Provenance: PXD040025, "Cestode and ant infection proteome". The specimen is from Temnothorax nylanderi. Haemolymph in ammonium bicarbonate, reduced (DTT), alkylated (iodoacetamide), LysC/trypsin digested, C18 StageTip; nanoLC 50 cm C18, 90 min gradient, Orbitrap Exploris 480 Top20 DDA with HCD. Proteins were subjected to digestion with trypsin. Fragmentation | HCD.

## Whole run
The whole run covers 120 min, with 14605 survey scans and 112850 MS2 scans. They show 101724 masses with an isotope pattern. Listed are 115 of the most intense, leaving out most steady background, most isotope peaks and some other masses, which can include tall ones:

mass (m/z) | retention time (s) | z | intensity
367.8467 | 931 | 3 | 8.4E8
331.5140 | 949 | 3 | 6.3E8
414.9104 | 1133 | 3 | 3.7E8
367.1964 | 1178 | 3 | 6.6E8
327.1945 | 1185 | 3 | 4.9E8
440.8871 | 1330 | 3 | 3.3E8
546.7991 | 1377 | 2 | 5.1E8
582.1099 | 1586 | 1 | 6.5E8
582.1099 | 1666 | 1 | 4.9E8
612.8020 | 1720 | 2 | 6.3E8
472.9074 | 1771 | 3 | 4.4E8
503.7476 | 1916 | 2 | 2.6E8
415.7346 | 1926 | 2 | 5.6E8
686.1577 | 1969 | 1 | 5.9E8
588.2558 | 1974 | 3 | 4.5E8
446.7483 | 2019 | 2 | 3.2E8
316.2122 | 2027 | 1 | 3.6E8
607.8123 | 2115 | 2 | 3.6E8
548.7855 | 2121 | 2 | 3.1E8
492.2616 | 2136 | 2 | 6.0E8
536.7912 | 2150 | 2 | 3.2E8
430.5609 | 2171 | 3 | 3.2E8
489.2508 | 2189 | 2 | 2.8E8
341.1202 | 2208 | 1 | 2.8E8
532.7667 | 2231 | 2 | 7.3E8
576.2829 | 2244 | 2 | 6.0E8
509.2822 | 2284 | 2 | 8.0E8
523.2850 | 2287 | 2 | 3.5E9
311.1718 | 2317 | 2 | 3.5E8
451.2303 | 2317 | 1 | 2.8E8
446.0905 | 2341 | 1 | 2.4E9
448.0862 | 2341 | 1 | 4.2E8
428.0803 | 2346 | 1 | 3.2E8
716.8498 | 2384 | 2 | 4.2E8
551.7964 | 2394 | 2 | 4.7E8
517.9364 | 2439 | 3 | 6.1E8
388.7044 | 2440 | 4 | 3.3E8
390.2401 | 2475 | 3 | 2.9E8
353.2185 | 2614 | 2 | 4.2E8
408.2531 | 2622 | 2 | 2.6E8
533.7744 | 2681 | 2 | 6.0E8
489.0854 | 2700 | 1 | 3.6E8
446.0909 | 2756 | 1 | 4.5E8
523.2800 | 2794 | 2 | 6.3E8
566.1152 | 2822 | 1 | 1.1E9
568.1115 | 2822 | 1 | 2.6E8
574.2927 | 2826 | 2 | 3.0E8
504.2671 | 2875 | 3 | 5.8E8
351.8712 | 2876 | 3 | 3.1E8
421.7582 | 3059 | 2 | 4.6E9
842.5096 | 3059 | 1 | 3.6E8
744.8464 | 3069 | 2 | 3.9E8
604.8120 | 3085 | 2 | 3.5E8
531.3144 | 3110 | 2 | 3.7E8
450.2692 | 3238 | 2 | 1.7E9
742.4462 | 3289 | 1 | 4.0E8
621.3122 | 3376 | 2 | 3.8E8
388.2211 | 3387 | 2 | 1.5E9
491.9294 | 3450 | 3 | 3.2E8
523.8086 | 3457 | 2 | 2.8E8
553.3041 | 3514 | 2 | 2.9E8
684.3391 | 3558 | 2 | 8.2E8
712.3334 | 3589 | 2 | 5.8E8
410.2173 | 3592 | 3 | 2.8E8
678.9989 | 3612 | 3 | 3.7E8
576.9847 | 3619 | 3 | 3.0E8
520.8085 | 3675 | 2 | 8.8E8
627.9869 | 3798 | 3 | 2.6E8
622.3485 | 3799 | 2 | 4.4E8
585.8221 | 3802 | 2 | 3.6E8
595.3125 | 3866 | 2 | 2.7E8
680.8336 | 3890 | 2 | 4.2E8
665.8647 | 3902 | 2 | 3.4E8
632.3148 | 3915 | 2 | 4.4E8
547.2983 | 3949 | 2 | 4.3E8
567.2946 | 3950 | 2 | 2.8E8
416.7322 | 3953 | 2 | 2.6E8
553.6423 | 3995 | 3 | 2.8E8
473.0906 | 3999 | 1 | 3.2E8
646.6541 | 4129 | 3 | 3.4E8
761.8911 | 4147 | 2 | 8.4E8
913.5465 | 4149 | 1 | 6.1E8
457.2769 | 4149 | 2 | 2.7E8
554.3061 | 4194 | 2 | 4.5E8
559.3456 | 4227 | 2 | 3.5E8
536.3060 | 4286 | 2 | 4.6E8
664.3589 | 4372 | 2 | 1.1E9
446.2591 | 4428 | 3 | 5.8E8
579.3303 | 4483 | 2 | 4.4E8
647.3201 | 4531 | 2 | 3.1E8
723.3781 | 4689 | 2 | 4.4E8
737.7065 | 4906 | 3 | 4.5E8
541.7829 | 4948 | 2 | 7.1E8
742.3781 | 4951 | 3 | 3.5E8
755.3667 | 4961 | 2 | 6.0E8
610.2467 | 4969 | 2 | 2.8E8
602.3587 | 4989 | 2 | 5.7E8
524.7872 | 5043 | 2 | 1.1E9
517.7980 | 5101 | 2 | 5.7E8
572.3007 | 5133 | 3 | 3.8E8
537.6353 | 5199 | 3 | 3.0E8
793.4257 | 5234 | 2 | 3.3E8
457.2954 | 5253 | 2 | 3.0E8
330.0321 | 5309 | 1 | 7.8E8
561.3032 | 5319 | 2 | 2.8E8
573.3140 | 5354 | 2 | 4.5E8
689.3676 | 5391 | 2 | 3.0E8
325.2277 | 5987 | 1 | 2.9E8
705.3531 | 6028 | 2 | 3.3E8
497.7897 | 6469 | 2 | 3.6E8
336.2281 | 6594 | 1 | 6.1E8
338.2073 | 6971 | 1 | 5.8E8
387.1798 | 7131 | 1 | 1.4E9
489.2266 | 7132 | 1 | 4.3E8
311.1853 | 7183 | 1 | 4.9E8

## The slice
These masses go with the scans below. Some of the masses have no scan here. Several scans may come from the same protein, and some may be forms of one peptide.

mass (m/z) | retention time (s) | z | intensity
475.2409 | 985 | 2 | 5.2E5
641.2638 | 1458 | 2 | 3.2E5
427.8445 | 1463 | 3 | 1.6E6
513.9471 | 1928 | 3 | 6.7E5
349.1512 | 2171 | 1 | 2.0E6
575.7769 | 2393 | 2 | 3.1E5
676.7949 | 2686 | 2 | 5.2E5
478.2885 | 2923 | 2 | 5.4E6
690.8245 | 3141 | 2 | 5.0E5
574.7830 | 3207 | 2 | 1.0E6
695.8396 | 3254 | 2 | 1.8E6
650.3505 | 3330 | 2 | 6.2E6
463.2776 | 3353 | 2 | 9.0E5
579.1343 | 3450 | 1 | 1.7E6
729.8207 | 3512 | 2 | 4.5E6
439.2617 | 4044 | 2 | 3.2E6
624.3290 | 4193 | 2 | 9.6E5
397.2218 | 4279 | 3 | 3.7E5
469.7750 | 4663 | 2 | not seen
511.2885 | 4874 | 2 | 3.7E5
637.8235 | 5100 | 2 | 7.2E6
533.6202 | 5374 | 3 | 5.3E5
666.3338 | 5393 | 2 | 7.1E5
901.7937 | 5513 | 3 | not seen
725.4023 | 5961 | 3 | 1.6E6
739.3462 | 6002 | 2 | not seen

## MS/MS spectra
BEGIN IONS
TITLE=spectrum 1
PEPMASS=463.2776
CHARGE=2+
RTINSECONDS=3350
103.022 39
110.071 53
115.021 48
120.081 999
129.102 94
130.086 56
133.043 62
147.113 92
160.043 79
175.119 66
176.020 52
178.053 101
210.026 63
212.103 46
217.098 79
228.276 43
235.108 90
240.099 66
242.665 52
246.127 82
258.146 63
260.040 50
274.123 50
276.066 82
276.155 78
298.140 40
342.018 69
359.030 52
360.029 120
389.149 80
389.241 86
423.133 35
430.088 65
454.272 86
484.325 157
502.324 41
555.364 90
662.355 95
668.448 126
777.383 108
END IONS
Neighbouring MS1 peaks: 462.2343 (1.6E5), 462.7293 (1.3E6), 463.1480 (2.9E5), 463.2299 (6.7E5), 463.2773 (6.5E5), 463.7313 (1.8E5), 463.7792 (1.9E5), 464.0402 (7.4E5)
Sequence: QEIAPLVR [99%]
Assignments:
mz,ion
484.325,y4
668.448,y6
555.364,y5
454.272,p-H2O²⁺
240.099,b2-H2O
175.119,y1
242.665,y4²⁺
Further peaks fit a co-eluting peptide: FDC[+57.0215]ILEK/2 at m/z 462.73, with y1 147.113, y2 276.155, y3 389.241, b3 423.133, y4 502.324, y5 662.355, y6 777.383

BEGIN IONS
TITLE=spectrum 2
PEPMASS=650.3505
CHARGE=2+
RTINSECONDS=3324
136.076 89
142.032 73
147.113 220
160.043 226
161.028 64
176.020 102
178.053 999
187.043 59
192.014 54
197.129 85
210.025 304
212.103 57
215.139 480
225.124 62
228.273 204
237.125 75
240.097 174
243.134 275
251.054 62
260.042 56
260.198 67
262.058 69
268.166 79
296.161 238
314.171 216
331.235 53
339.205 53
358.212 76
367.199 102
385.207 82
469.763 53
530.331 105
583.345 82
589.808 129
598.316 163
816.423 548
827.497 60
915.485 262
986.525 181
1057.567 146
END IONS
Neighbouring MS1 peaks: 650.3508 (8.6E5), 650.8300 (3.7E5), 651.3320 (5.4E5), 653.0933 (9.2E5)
Sequence: ELAAVGNDGNIVK [99%]
Assignments:
mz,ion
816.423,y8
215.139,a2
243.134,b2
915.485,y9
296.161,b3-H2O
147.113,y1
314.171,b3
986.525,y10
1057.567,y11
530.331,y5
367.199,b4-H2O
385.207,b4
225.124,b2-H2O

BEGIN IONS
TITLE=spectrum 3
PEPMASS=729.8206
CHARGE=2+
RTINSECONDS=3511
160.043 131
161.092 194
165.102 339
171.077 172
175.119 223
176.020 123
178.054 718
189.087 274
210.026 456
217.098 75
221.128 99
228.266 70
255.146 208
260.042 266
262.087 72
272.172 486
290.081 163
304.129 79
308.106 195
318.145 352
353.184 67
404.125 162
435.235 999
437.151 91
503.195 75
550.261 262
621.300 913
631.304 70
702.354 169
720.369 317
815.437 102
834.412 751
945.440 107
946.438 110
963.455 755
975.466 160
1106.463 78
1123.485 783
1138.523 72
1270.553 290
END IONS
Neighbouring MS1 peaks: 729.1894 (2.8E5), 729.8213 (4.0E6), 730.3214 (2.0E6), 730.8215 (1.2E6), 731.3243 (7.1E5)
Sequence: STFC[+57.0215]ENVADYPR [99%]
Assignments:
mz,ion
435.235,y3
621.300,y5
1123.485,y9
963.455,y8
834.412,y7
272.172,y2
318.145,b3-H2O
720.369,y6
1270.553,y10
189.087,b2
550.261,y4
175.119,y1
255.146,y2-NH3
308.106,internal FC[+57.0215]
161.092,a2
171.077,b2-H2O
702.354,y6-H2O
290.081,internal C[+57.0215]E
404.125,internal C[+57.0215]EN
946.438,y8-H2O+i
945.440,y8-H2O
437.151,internal FC[+57.0215]E
1106.463,y9-NH3
503.195,internal C[+57.0215]ENV
262.087,internal C[+57.0215]E-CO

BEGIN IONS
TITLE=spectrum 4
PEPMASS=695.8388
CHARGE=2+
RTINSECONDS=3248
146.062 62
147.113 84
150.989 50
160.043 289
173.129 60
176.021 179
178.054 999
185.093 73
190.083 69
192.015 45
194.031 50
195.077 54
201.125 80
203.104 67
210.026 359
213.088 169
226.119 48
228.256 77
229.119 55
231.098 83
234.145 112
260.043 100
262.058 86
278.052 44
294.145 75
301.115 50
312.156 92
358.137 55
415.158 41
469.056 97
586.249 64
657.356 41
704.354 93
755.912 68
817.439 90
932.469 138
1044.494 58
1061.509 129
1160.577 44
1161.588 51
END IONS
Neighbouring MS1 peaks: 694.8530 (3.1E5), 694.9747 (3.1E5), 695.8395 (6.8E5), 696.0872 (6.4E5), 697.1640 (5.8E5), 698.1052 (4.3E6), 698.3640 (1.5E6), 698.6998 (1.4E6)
Sequence: ETVEDLNNEISK [99%]
Assignments:
mz,ion
213.088,b2-H2O
932.469,y8
1061.509,y9
234.145,y2
704.354,y6
312.156,b3-H2O
817.439,y7
147.113,y1
231.098,b2
203.104,a2
1044.494,y9-NH3
358.137,internal NNE
1161.588,y10+i
1160.577,y10

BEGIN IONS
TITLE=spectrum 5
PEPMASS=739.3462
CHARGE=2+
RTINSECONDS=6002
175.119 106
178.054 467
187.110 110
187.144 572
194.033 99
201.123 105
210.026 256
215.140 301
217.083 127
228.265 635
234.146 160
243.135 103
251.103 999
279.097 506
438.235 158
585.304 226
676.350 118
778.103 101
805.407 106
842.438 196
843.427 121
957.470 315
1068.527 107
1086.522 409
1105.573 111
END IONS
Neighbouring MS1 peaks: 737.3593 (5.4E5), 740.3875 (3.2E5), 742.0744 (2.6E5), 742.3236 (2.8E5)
Sequence: DYLEDGSIFGFSK [99%]
Assignments:
mz,ion
251.103,a2
279.097,b2
1086.522,y10
957.470,y9
215.140,internal LE-CO
585.304,y5
842.438,y8
234.146,y2
438.235,y4
201.123,internal SI
243.135,internal LE

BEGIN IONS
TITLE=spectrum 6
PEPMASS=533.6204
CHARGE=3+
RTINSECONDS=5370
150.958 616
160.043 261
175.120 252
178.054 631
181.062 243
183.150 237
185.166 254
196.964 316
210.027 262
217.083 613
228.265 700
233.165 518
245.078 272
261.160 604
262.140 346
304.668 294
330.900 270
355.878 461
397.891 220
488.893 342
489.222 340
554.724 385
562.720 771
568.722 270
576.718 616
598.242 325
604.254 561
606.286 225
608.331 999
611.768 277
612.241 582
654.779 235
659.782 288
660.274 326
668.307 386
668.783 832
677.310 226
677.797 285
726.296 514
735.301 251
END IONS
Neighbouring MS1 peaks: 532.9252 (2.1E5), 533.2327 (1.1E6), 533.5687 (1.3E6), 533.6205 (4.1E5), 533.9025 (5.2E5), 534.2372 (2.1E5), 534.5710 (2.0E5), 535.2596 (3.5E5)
Sequence: IFVLFANADPAAGHR [30%]; else something unlisted [70%]
Assignments:
mz,ion
608.331,y6
261.160,b2
233.165,a2
304.668,y6²⁺
175.120,y1

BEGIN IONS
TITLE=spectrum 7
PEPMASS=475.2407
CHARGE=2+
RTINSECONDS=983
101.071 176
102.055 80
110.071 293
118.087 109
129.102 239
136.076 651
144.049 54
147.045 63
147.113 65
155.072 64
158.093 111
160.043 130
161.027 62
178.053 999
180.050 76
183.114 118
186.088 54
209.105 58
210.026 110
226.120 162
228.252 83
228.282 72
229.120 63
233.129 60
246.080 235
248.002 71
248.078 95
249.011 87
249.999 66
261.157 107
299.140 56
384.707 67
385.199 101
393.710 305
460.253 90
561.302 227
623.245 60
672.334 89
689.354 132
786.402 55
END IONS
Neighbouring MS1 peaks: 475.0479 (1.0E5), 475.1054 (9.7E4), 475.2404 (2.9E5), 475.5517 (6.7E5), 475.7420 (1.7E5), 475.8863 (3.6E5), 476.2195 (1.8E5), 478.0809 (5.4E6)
Sequence: YPQTAQNK [99%]
Assignments:
mz,ion
136.076,Y immonium
393.710,y7²⁺
129.102,y1-H2O
561.302,y5
101.071,Q immonium
689.354,y6
261.157,y2
385.199,y7-NH3²⁺
460.253,y4
672.334,y6-NH3
384.707,y7-H2O²⁺
147.113,y1
233.129,a2
786.402,y7

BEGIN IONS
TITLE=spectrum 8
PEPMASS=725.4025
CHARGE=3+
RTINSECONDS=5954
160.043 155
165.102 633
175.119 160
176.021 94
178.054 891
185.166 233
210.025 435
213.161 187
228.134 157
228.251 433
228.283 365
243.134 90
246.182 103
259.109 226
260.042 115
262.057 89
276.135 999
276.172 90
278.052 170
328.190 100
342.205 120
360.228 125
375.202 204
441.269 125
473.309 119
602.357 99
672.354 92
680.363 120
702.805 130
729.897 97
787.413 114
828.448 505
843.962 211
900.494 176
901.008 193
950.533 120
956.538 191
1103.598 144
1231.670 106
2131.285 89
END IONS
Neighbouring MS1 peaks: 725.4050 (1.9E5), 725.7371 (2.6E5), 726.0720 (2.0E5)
Sequence: FQVILDVQQFKPEEINVK [99%]
Assignments:
mz,ion
276.135,b2
828.448,y7
185.166,internal VI-CO
259.109,b2-NH3
843.962,y14²⁺
375.202,b3
956.538,y8
213.161,internal VI
900.494,y15²⁺
228.134,internal QV
1103.598,y9
441.269,internal VILD
360.228,y3
342.205,internal ILD
680.363,y11²⁺
473.309,y4
787.413,y13²⁺
1231.670,y10
246.182,y2
602.357,y5
729.897,y12²⁺
243.134,internal EI
276.172,internal FK

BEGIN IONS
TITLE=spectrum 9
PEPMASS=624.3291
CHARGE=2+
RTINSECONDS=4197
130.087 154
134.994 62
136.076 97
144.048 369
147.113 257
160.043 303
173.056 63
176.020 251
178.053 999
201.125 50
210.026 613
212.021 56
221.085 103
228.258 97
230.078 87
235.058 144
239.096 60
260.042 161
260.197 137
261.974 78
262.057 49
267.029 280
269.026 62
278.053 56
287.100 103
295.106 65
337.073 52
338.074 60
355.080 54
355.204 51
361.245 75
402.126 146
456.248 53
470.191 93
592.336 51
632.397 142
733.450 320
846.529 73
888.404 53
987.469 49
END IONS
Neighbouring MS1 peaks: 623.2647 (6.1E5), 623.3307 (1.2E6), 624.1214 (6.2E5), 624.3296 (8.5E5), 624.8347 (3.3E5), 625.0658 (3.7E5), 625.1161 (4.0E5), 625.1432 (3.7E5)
Sequence: DGNDITGTITLK [99%]
Assignments:
mz,ion
733.450,y7
147.113,y1
130.087,y1-NH3
402.126,b4
632.397,y6
260.197,y2
287.100,b3
361.245,y3
846.529,y8
173.056,b2

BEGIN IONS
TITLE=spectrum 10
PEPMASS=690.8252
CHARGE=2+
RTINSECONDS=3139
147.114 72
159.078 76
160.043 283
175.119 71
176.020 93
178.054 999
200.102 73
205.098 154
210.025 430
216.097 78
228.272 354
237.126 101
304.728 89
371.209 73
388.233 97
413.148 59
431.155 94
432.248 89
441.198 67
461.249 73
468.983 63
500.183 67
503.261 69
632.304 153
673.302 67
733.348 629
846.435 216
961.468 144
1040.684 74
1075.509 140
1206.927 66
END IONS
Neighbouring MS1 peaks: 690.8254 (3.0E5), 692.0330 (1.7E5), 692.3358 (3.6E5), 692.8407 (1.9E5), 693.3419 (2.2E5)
Sequence: FGTNDITEDNVR [99%]
Assignments:
mz,ion
733.348,y6
846.435,y7
205.098,b2
632.304,y5
961.468,y8
1075.509,y9
388.233,y3
371.209,y3-NH3
175.119,y1
503.261,y4

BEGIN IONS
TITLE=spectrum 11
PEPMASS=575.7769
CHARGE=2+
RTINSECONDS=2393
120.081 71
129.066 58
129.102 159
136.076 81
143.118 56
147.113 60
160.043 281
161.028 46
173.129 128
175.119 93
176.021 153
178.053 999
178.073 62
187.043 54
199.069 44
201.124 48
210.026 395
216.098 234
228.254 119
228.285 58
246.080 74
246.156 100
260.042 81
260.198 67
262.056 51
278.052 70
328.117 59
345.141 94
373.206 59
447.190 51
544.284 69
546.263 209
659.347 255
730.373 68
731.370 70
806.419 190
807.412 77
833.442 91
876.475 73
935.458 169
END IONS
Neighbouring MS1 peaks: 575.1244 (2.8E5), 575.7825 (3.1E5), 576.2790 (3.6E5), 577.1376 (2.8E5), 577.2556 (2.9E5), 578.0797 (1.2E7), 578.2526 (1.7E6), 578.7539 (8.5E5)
Sequence: TNEFINGEAR [95%]
Assignments:
mz,ion
659.347,y6
216.098,b2
546.263,y5
806.419,y7
935.458,y8
246.156,y2
345.141,b3
175.119,y1
120.081,F immonium
328.117,b3-NH3
199.069,b2-NH3

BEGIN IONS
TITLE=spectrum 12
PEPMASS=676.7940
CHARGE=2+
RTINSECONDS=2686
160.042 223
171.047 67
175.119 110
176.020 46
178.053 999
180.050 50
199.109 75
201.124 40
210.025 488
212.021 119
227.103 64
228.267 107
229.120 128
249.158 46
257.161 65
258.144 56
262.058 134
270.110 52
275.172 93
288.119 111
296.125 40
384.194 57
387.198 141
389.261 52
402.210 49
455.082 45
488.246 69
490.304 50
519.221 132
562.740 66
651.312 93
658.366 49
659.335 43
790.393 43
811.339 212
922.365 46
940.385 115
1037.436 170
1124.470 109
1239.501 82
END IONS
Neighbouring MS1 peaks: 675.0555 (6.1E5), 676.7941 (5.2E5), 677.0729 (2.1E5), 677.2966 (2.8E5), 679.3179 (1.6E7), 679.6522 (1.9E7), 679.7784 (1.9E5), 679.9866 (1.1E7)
Sequence: IDSPEC[+57.0215]YTPDR [99%]
Assignments:
mz,ion
811.339,y6
1037.436,y8
387.198,y3
519.221,y8²⁺
229.120,b2
940.385,y7
175.119,y1
1124.470,y9
651.312,y5
1239.501,y10
488.246,y4
562.740,y9²⁺
922.365,y7-H2O
201.124,a2

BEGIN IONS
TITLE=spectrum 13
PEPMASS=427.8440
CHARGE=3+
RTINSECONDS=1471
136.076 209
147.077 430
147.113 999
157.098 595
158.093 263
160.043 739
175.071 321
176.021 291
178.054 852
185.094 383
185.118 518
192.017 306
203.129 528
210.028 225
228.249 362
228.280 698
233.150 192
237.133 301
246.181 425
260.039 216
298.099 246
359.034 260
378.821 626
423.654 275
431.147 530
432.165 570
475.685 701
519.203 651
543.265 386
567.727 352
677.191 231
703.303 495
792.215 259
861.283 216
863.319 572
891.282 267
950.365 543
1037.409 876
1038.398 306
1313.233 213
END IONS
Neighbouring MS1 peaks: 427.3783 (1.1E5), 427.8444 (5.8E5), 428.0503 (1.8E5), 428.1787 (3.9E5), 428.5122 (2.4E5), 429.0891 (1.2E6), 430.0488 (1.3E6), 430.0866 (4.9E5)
Sequence: FPSSC[+57.0215]C[+57.0215]C[+57.0215]HVK [99%]
Assignments:
mz,ion
147.113,y1
1037.409,y8
475.685,y7²⁺
519.203,y8²⁺
378.821,y9³⁺
863.319,y6
432.165,y6²⁺
950.365,y7
703.303,y5
246.181,y2
543.265,y4
567.727,y9²⁺
423.654,y6-NH3²⁺

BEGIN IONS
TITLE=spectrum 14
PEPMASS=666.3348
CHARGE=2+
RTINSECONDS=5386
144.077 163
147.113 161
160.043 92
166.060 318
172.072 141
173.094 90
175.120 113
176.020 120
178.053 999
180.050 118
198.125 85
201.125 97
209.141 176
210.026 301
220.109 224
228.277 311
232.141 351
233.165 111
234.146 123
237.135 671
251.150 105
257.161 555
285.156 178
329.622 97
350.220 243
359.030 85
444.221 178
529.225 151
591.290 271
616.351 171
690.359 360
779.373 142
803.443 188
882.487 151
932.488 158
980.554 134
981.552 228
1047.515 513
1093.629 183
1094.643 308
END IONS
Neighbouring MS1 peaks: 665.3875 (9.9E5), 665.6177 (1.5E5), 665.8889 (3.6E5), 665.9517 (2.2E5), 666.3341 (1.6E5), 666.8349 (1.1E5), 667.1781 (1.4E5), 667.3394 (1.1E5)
Sequence: [+57.0215]-NLDEIVFPDGR [90%]
Assignments:
mz,ion
257.161,a2
1047.515,y9
690.359,y6
232.141,y2
591.290,y5
803.443,y7
444.221,y4
285.156,b2
144.077,a1
932.488,y8
529.225,b4
172.072,b1
175.120,y1

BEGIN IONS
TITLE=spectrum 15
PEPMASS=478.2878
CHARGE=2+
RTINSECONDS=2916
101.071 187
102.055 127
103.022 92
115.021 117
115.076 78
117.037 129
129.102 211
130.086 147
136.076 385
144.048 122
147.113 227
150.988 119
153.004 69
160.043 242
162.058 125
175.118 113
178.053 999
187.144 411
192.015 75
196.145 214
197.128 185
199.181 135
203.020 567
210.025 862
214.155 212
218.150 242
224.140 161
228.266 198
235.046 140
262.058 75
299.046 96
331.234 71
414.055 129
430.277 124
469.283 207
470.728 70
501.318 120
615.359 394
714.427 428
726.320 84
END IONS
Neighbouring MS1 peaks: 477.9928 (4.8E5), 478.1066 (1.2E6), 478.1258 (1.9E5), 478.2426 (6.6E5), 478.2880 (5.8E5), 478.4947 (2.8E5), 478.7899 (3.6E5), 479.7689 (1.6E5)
Sequence: QLVNAAIAR [99%]
Assignments:
mz,ion
714.427,y7
615.359,y6
214.155,a2
469.283,p-H2O²⁺
101.071,a1
224.140,b2-H2O
430.277,y4
501.318,y5
175.118,y1

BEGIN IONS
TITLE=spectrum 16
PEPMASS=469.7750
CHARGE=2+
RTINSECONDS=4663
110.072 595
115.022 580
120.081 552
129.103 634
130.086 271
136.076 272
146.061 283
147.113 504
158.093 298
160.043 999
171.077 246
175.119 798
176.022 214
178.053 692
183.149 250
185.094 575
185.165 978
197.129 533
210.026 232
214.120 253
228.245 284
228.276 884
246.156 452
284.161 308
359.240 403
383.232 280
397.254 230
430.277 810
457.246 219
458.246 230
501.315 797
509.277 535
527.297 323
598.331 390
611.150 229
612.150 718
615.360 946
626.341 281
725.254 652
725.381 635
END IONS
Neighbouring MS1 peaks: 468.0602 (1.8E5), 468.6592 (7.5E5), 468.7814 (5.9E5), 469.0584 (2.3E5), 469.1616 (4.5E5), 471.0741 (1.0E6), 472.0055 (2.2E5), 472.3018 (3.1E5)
Compared with scan 15, the neutral mass is about 17.03 Da lighter. Recurring here: scan 15's y1, y4, y5 and y6.
Sequence: [-17.0265]-QLVNAAIAR [99%]
Assignments:
mz,ion
615.360,y6
430.277,y4
175.119,y1
501.315,y5
509.277,b5
197.129,a2
246.156,y2
359.240,y3
598.331,y6-NH3
158.093,y1-NH3

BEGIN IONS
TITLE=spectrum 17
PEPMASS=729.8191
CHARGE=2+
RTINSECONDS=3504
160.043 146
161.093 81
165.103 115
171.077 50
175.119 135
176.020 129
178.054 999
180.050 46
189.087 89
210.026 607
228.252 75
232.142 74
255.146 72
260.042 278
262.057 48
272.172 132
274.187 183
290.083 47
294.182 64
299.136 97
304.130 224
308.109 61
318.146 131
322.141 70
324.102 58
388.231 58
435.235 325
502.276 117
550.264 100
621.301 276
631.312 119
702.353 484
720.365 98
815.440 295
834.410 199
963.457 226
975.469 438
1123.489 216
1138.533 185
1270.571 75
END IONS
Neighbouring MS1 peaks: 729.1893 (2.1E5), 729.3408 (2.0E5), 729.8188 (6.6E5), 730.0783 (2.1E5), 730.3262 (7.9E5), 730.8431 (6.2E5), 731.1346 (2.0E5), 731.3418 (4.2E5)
The same precursor as scan 3 and at about the same time. The peaks in common include that scan's y2, y3, y4, y5, y6, y7, y8 and y9.
Sequence: STFC[+57.0215]ENVADYPR [99%]
Assignments:
mz,ion
702.353,y6-H2O
435.235,y3
621.301,y5
963.457,y8
1123.489,y9
834.410,y7
175.119,y1
272.172,y2
318.146,b3-H2O
550.264,y4
720.365,y6
189.087,b2
161.093,a2
255.146,y2-NH3
171.077,b2-H2O

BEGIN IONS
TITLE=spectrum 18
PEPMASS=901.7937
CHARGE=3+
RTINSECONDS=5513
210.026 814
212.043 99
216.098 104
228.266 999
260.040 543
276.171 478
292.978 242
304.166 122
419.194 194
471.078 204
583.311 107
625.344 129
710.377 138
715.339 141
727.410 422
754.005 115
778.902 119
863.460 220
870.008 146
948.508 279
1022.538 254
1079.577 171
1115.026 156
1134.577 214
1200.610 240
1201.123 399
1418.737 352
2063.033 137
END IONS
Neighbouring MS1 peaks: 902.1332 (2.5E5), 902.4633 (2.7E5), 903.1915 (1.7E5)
Sequence: [+43.0058]-LFDQNFGLGIHPDQLTHPNIVER [35%]; else something unlisted [65%]
Assignments:
mz,ion
276.171,a2
727.410,y6
1418.737,y12
948.508,y17²⁺
1200.610,b21²⁺
863.460,y15²⁺
1134.577,y20-NH3²⁺
419.194,b3
710.377,y6-NH3
304.166,b2

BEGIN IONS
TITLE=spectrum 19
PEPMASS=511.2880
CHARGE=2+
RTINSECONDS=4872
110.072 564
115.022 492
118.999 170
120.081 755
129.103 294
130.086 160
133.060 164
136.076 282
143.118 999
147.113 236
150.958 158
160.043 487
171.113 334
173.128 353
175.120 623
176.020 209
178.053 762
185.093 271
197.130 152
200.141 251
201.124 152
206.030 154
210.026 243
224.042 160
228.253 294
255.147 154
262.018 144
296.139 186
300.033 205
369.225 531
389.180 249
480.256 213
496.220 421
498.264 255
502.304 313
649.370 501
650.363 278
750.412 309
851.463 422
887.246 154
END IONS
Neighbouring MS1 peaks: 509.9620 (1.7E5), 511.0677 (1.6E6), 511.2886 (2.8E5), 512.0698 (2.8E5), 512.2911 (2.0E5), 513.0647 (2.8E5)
Sequence: GITTFLVDR [90%]
Assignments:
mz,ion
143.118,a2
120.081,F immonium
175.120,y1
649.370,y5
851.463,y7
171.113,b2
502.304,y4
750.412,y6

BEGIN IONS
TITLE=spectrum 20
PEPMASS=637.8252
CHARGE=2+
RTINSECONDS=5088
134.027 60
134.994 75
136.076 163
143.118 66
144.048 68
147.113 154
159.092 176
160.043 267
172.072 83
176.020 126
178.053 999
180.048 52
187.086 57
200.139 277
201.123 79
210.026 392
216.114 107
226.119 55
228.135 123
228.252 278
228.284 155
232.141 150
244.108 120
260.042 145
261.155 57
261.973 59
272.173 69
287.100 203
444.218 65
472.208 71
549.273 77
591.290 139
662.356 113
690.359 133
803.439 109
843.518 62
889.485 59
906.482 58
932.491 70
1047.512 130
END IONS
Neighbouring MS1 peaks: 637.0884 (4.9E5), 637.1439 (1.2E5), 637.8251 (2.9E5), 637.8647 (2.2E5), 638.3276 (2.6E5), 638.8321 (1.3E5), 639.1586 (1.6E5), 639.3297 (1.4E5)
Compared with scan 14, the neutral mass is about 57.02 Da lighter. The peaks in common include scan 14's y2, y4, y5, y6, y7, y8 and y9. Shifted by that mass: that scan's b2 to 228.135, b4 to 472.208.
Sequence: NLDEIVFPDGR [99%]
Assignments:
mz,ion
200.139,a2
232.141,y2
591.290,y5
690.359,y6
1047.512,y9
228.135,b2
803.439,y7
472.208,b4
932.491,y8
444.218,y4

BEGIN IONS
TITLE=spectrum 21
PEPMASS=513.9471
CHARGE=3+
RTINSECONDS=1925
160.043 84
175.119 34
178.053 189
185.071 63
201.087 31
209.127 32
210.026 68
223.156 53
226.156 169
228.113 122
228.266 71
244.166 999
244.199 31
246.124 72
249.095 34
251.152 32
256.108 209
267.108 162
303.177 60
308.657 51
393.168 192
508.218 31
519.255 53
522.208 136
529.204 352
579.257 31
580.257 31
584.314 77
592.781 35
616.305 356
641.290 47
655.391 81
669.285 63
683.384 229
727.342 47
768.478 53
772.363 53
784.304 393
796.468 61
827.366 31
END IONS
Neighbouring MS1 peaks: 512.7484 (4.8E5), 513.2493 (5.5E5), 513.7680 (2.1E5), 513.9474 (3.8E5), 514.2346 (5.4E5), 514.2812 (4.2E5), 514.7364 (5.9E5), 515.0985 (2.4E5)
Sequence: VRPSSGVLQPSEQR [99%]
Assignments:
mz,ion
616.305,y5
683.384,b7
655.391,a7
584.314,b6
796.468,b8
303.177,y2
768.478,a8
519.255,y4
308.657,y5²⁺
727.342,y6-NH3
175.119,y1

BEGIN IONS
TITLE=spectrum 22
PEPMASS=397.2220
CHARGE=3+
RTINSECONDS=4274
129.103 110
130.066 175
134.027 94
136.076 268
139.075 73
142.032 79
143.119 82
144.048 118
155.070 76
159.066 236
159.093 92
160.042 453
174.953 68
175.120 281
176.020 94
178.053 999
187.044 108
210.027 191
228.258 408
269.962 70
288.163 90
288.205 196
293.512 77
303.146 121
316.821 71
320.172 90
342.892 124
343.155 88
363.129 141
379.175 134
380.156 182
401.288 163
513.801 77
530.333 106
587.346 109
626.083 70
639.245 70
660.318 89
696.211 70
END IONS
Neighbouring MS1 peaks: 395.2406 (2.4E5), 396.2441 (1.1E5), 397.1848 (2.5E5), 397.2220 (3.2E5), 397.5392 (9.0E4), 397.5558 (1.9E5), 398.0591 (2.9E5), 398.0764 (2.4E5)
Sequence: YRPWGELLR [99%]
Assignments:
mz,ion
175.120,y1
136.076,Y immonium
288.205,y2
401.288,y3
303.146,b2-NH3
587.346,y5
530.333,y4
159.093,W immonium
320.172,b2
660.318,b5
513.801,y8²⁺

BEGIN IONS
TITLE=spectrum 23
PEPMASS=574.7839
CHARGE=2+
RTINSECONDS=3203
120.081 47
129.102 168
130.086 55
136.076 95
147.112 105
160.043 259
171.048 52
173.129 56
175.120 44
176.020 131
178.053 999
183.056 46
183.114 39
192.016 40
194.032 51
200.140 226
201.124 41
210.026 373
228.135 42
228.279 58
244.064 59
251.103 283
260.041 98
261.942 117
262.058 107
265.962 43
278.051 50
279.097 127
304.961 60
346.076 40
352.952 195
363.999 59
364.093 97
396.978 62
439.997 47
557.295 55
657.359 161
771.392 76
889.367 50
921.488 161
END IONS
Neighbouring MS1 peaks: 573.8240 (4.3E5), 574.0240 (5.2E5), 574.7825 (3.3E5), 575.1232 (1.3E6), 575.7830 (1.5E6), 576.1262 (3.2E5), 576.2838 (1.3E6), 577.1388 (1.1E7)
Sequence: DYVNPNDALK [99%]
Assignments:
mz,ion
251.103,a2
129.102,y1-H2O
657.359,y6
279.097,b2
147.112,y1
136.076,Y immonium
771.392,y7
130.086,y1-NH3
889.367,b8

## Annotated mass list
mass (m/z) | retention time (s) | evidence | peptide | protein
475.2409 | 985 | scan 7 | YPQTAQNK | Protein spaetzle (A0A4S2JAS5)
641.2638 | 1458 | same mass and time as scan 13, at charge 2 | FPSSC[+57.0215]C[+57.0215]C[+57.0215]HVK | Protein spaetzle (A0A4S2JAS5)
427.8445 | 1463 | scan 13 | FPSSC[+57.0215]C[+57.0215]C[+57.0215]HVK | Protein spaetzle (A0A4S2JAS5)
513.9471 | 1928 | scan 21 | VRPSSGVLQPSEQR | Motile sperm domain-containing protein 2-like (A0A6J1QNK8)
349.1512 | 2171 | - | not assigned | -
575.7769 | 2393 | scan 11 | TNEFINGEAR | Uncharacterized protein LOC112458394 isoform X1 (A0A6J1QAC1)
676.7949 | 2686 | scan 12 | IDSPEC[+57.0215]YTPDR | Uncharacterized protein LOC112458394 isoform X1 (A0A6J1QAC1)
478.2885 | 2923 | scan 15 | QLVNAAIAR | Protein spaetzle (A0A4S2JAS5)
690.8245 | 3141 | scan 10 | FGTNDITEDNVR | Motile sperm domain-containing protein 2-like (A0A6J1QNK8)
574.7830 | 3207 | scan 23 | DYVNPNDALK | Motile sperm domain-containing protein 2-like (A0A6J1QNK8)
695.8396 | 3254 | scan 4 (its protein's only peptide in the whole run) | ETVEDLNNEISK | Icarapin-like (A0A6J1Q1S6) (rests on one peptide)
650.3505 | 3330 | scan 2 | ELAAVGNDGNIVK | Protein spaetzle (A0A4S2JAS5)
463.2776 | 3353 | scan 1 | QEIAPLVR | Short/branched chain specific acyl-CoA dehydrogenase, mitochondrial (A0A4S2KC49)
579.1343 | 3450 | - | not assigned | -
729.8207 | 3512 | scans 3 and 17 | STFC[+57.0215]ENVADYPR | Protein spaetzle (A0A4S2JAS5)
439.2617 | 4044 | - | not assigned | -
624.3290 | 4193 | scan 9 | DGNDITGTITLK | Motile sperm domain-containing protein 2-like (A0A6J1QNK8)
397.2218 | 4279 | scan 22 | YRPWGELLR | Protein lethal(2)essential for life-like (A0A6J1RAJ5)
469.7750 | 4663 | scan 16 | [-17.0265]-QLVNAAIAR | Protein spaetzle (A0A4S2JAS5)
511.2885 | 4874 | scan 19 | GITTFLVDR | Short/branched chain specific acyl-CoA dehydrogenase, mitochondrial (A0A4S2KC49)
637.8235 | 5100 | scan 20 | NLDEIVFPDGR | Protein spaetzle (A0A4S2JAS5)
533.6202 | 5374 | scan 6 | IFVLFANADPAAGHR (only a guess) | Short/branched chain specific acyl-CoA dehydrogenase, mitochondrial (A0A4S2KC49), if the peptide is right
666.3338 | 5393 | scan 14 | [+57.0215]-NLDEIVFPDGR | Protein spaetzle (A0A4S2JAS5)
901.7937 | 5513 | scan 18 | [+43.0058]-LFDQNFGLGIHPDQLTHPNIVER (only a guess) | Protein lethal(2)essential for life-like (A0A6J1RAJ5), if the peptide is right
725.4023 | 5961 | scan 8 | FQVILDVQQFKPEEINVK | a variant or close relative of Protein lethal(2)essential for life-like (A0A6J1RAJ5)
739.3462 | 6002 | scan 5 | DYLEDGSIFGFSK | Motile sperm domain-containing protein 2-like (A0A6J1QNK8)

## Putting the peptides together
- Scans 1 and 19: 2 peptides of Short/branched chain specific acyl-CoA dehydrogenase, mitochondrial (DBV15_09571, A0A4S2KC49, Temnothorax longispinosus). These scans cover residues 73-80 and 230-238 of its 432 residues. Scan 6 may belong here too.
- Scans 2, 3, 7, 13, 14, 15, 16, 17 and 20: 6 peptides of Protein spaetzle (DBV15_03948, A0A4S2JAS5, Temnothorax longispinosus). These scans cover residues 138-148, 172-192, 229-236, 287-299 and 304-313 of its 348 residues.
- Scans 5, 9, 10, 21 and 23: 5 peptides of Motile sperm domain-containing protein 2-like (LOC112462487, A0A6J1QNK8, Temnothorax curvispinosus). These scans cover residues 181-192, 194-206, 326-335, 408-419 and 441-454 of its 606 residues.
- Scans 8 and 22: 2 peptides of Protein lethal(2)essential for life-like (LOC112467591, A0A6J1RAJ5, Temnothorax curvispinosus) or of its close relatives. Scan 18 may belong here too.
- Scans 11 and 12: 2 peptides of Uncharacterized protein LOC112458394 isoform X1 (LOC112458394, A0A6J1QAC1, Temnothorax curvispinosus). These scans cover residues 339-349 and 386-395 of its 441 residues.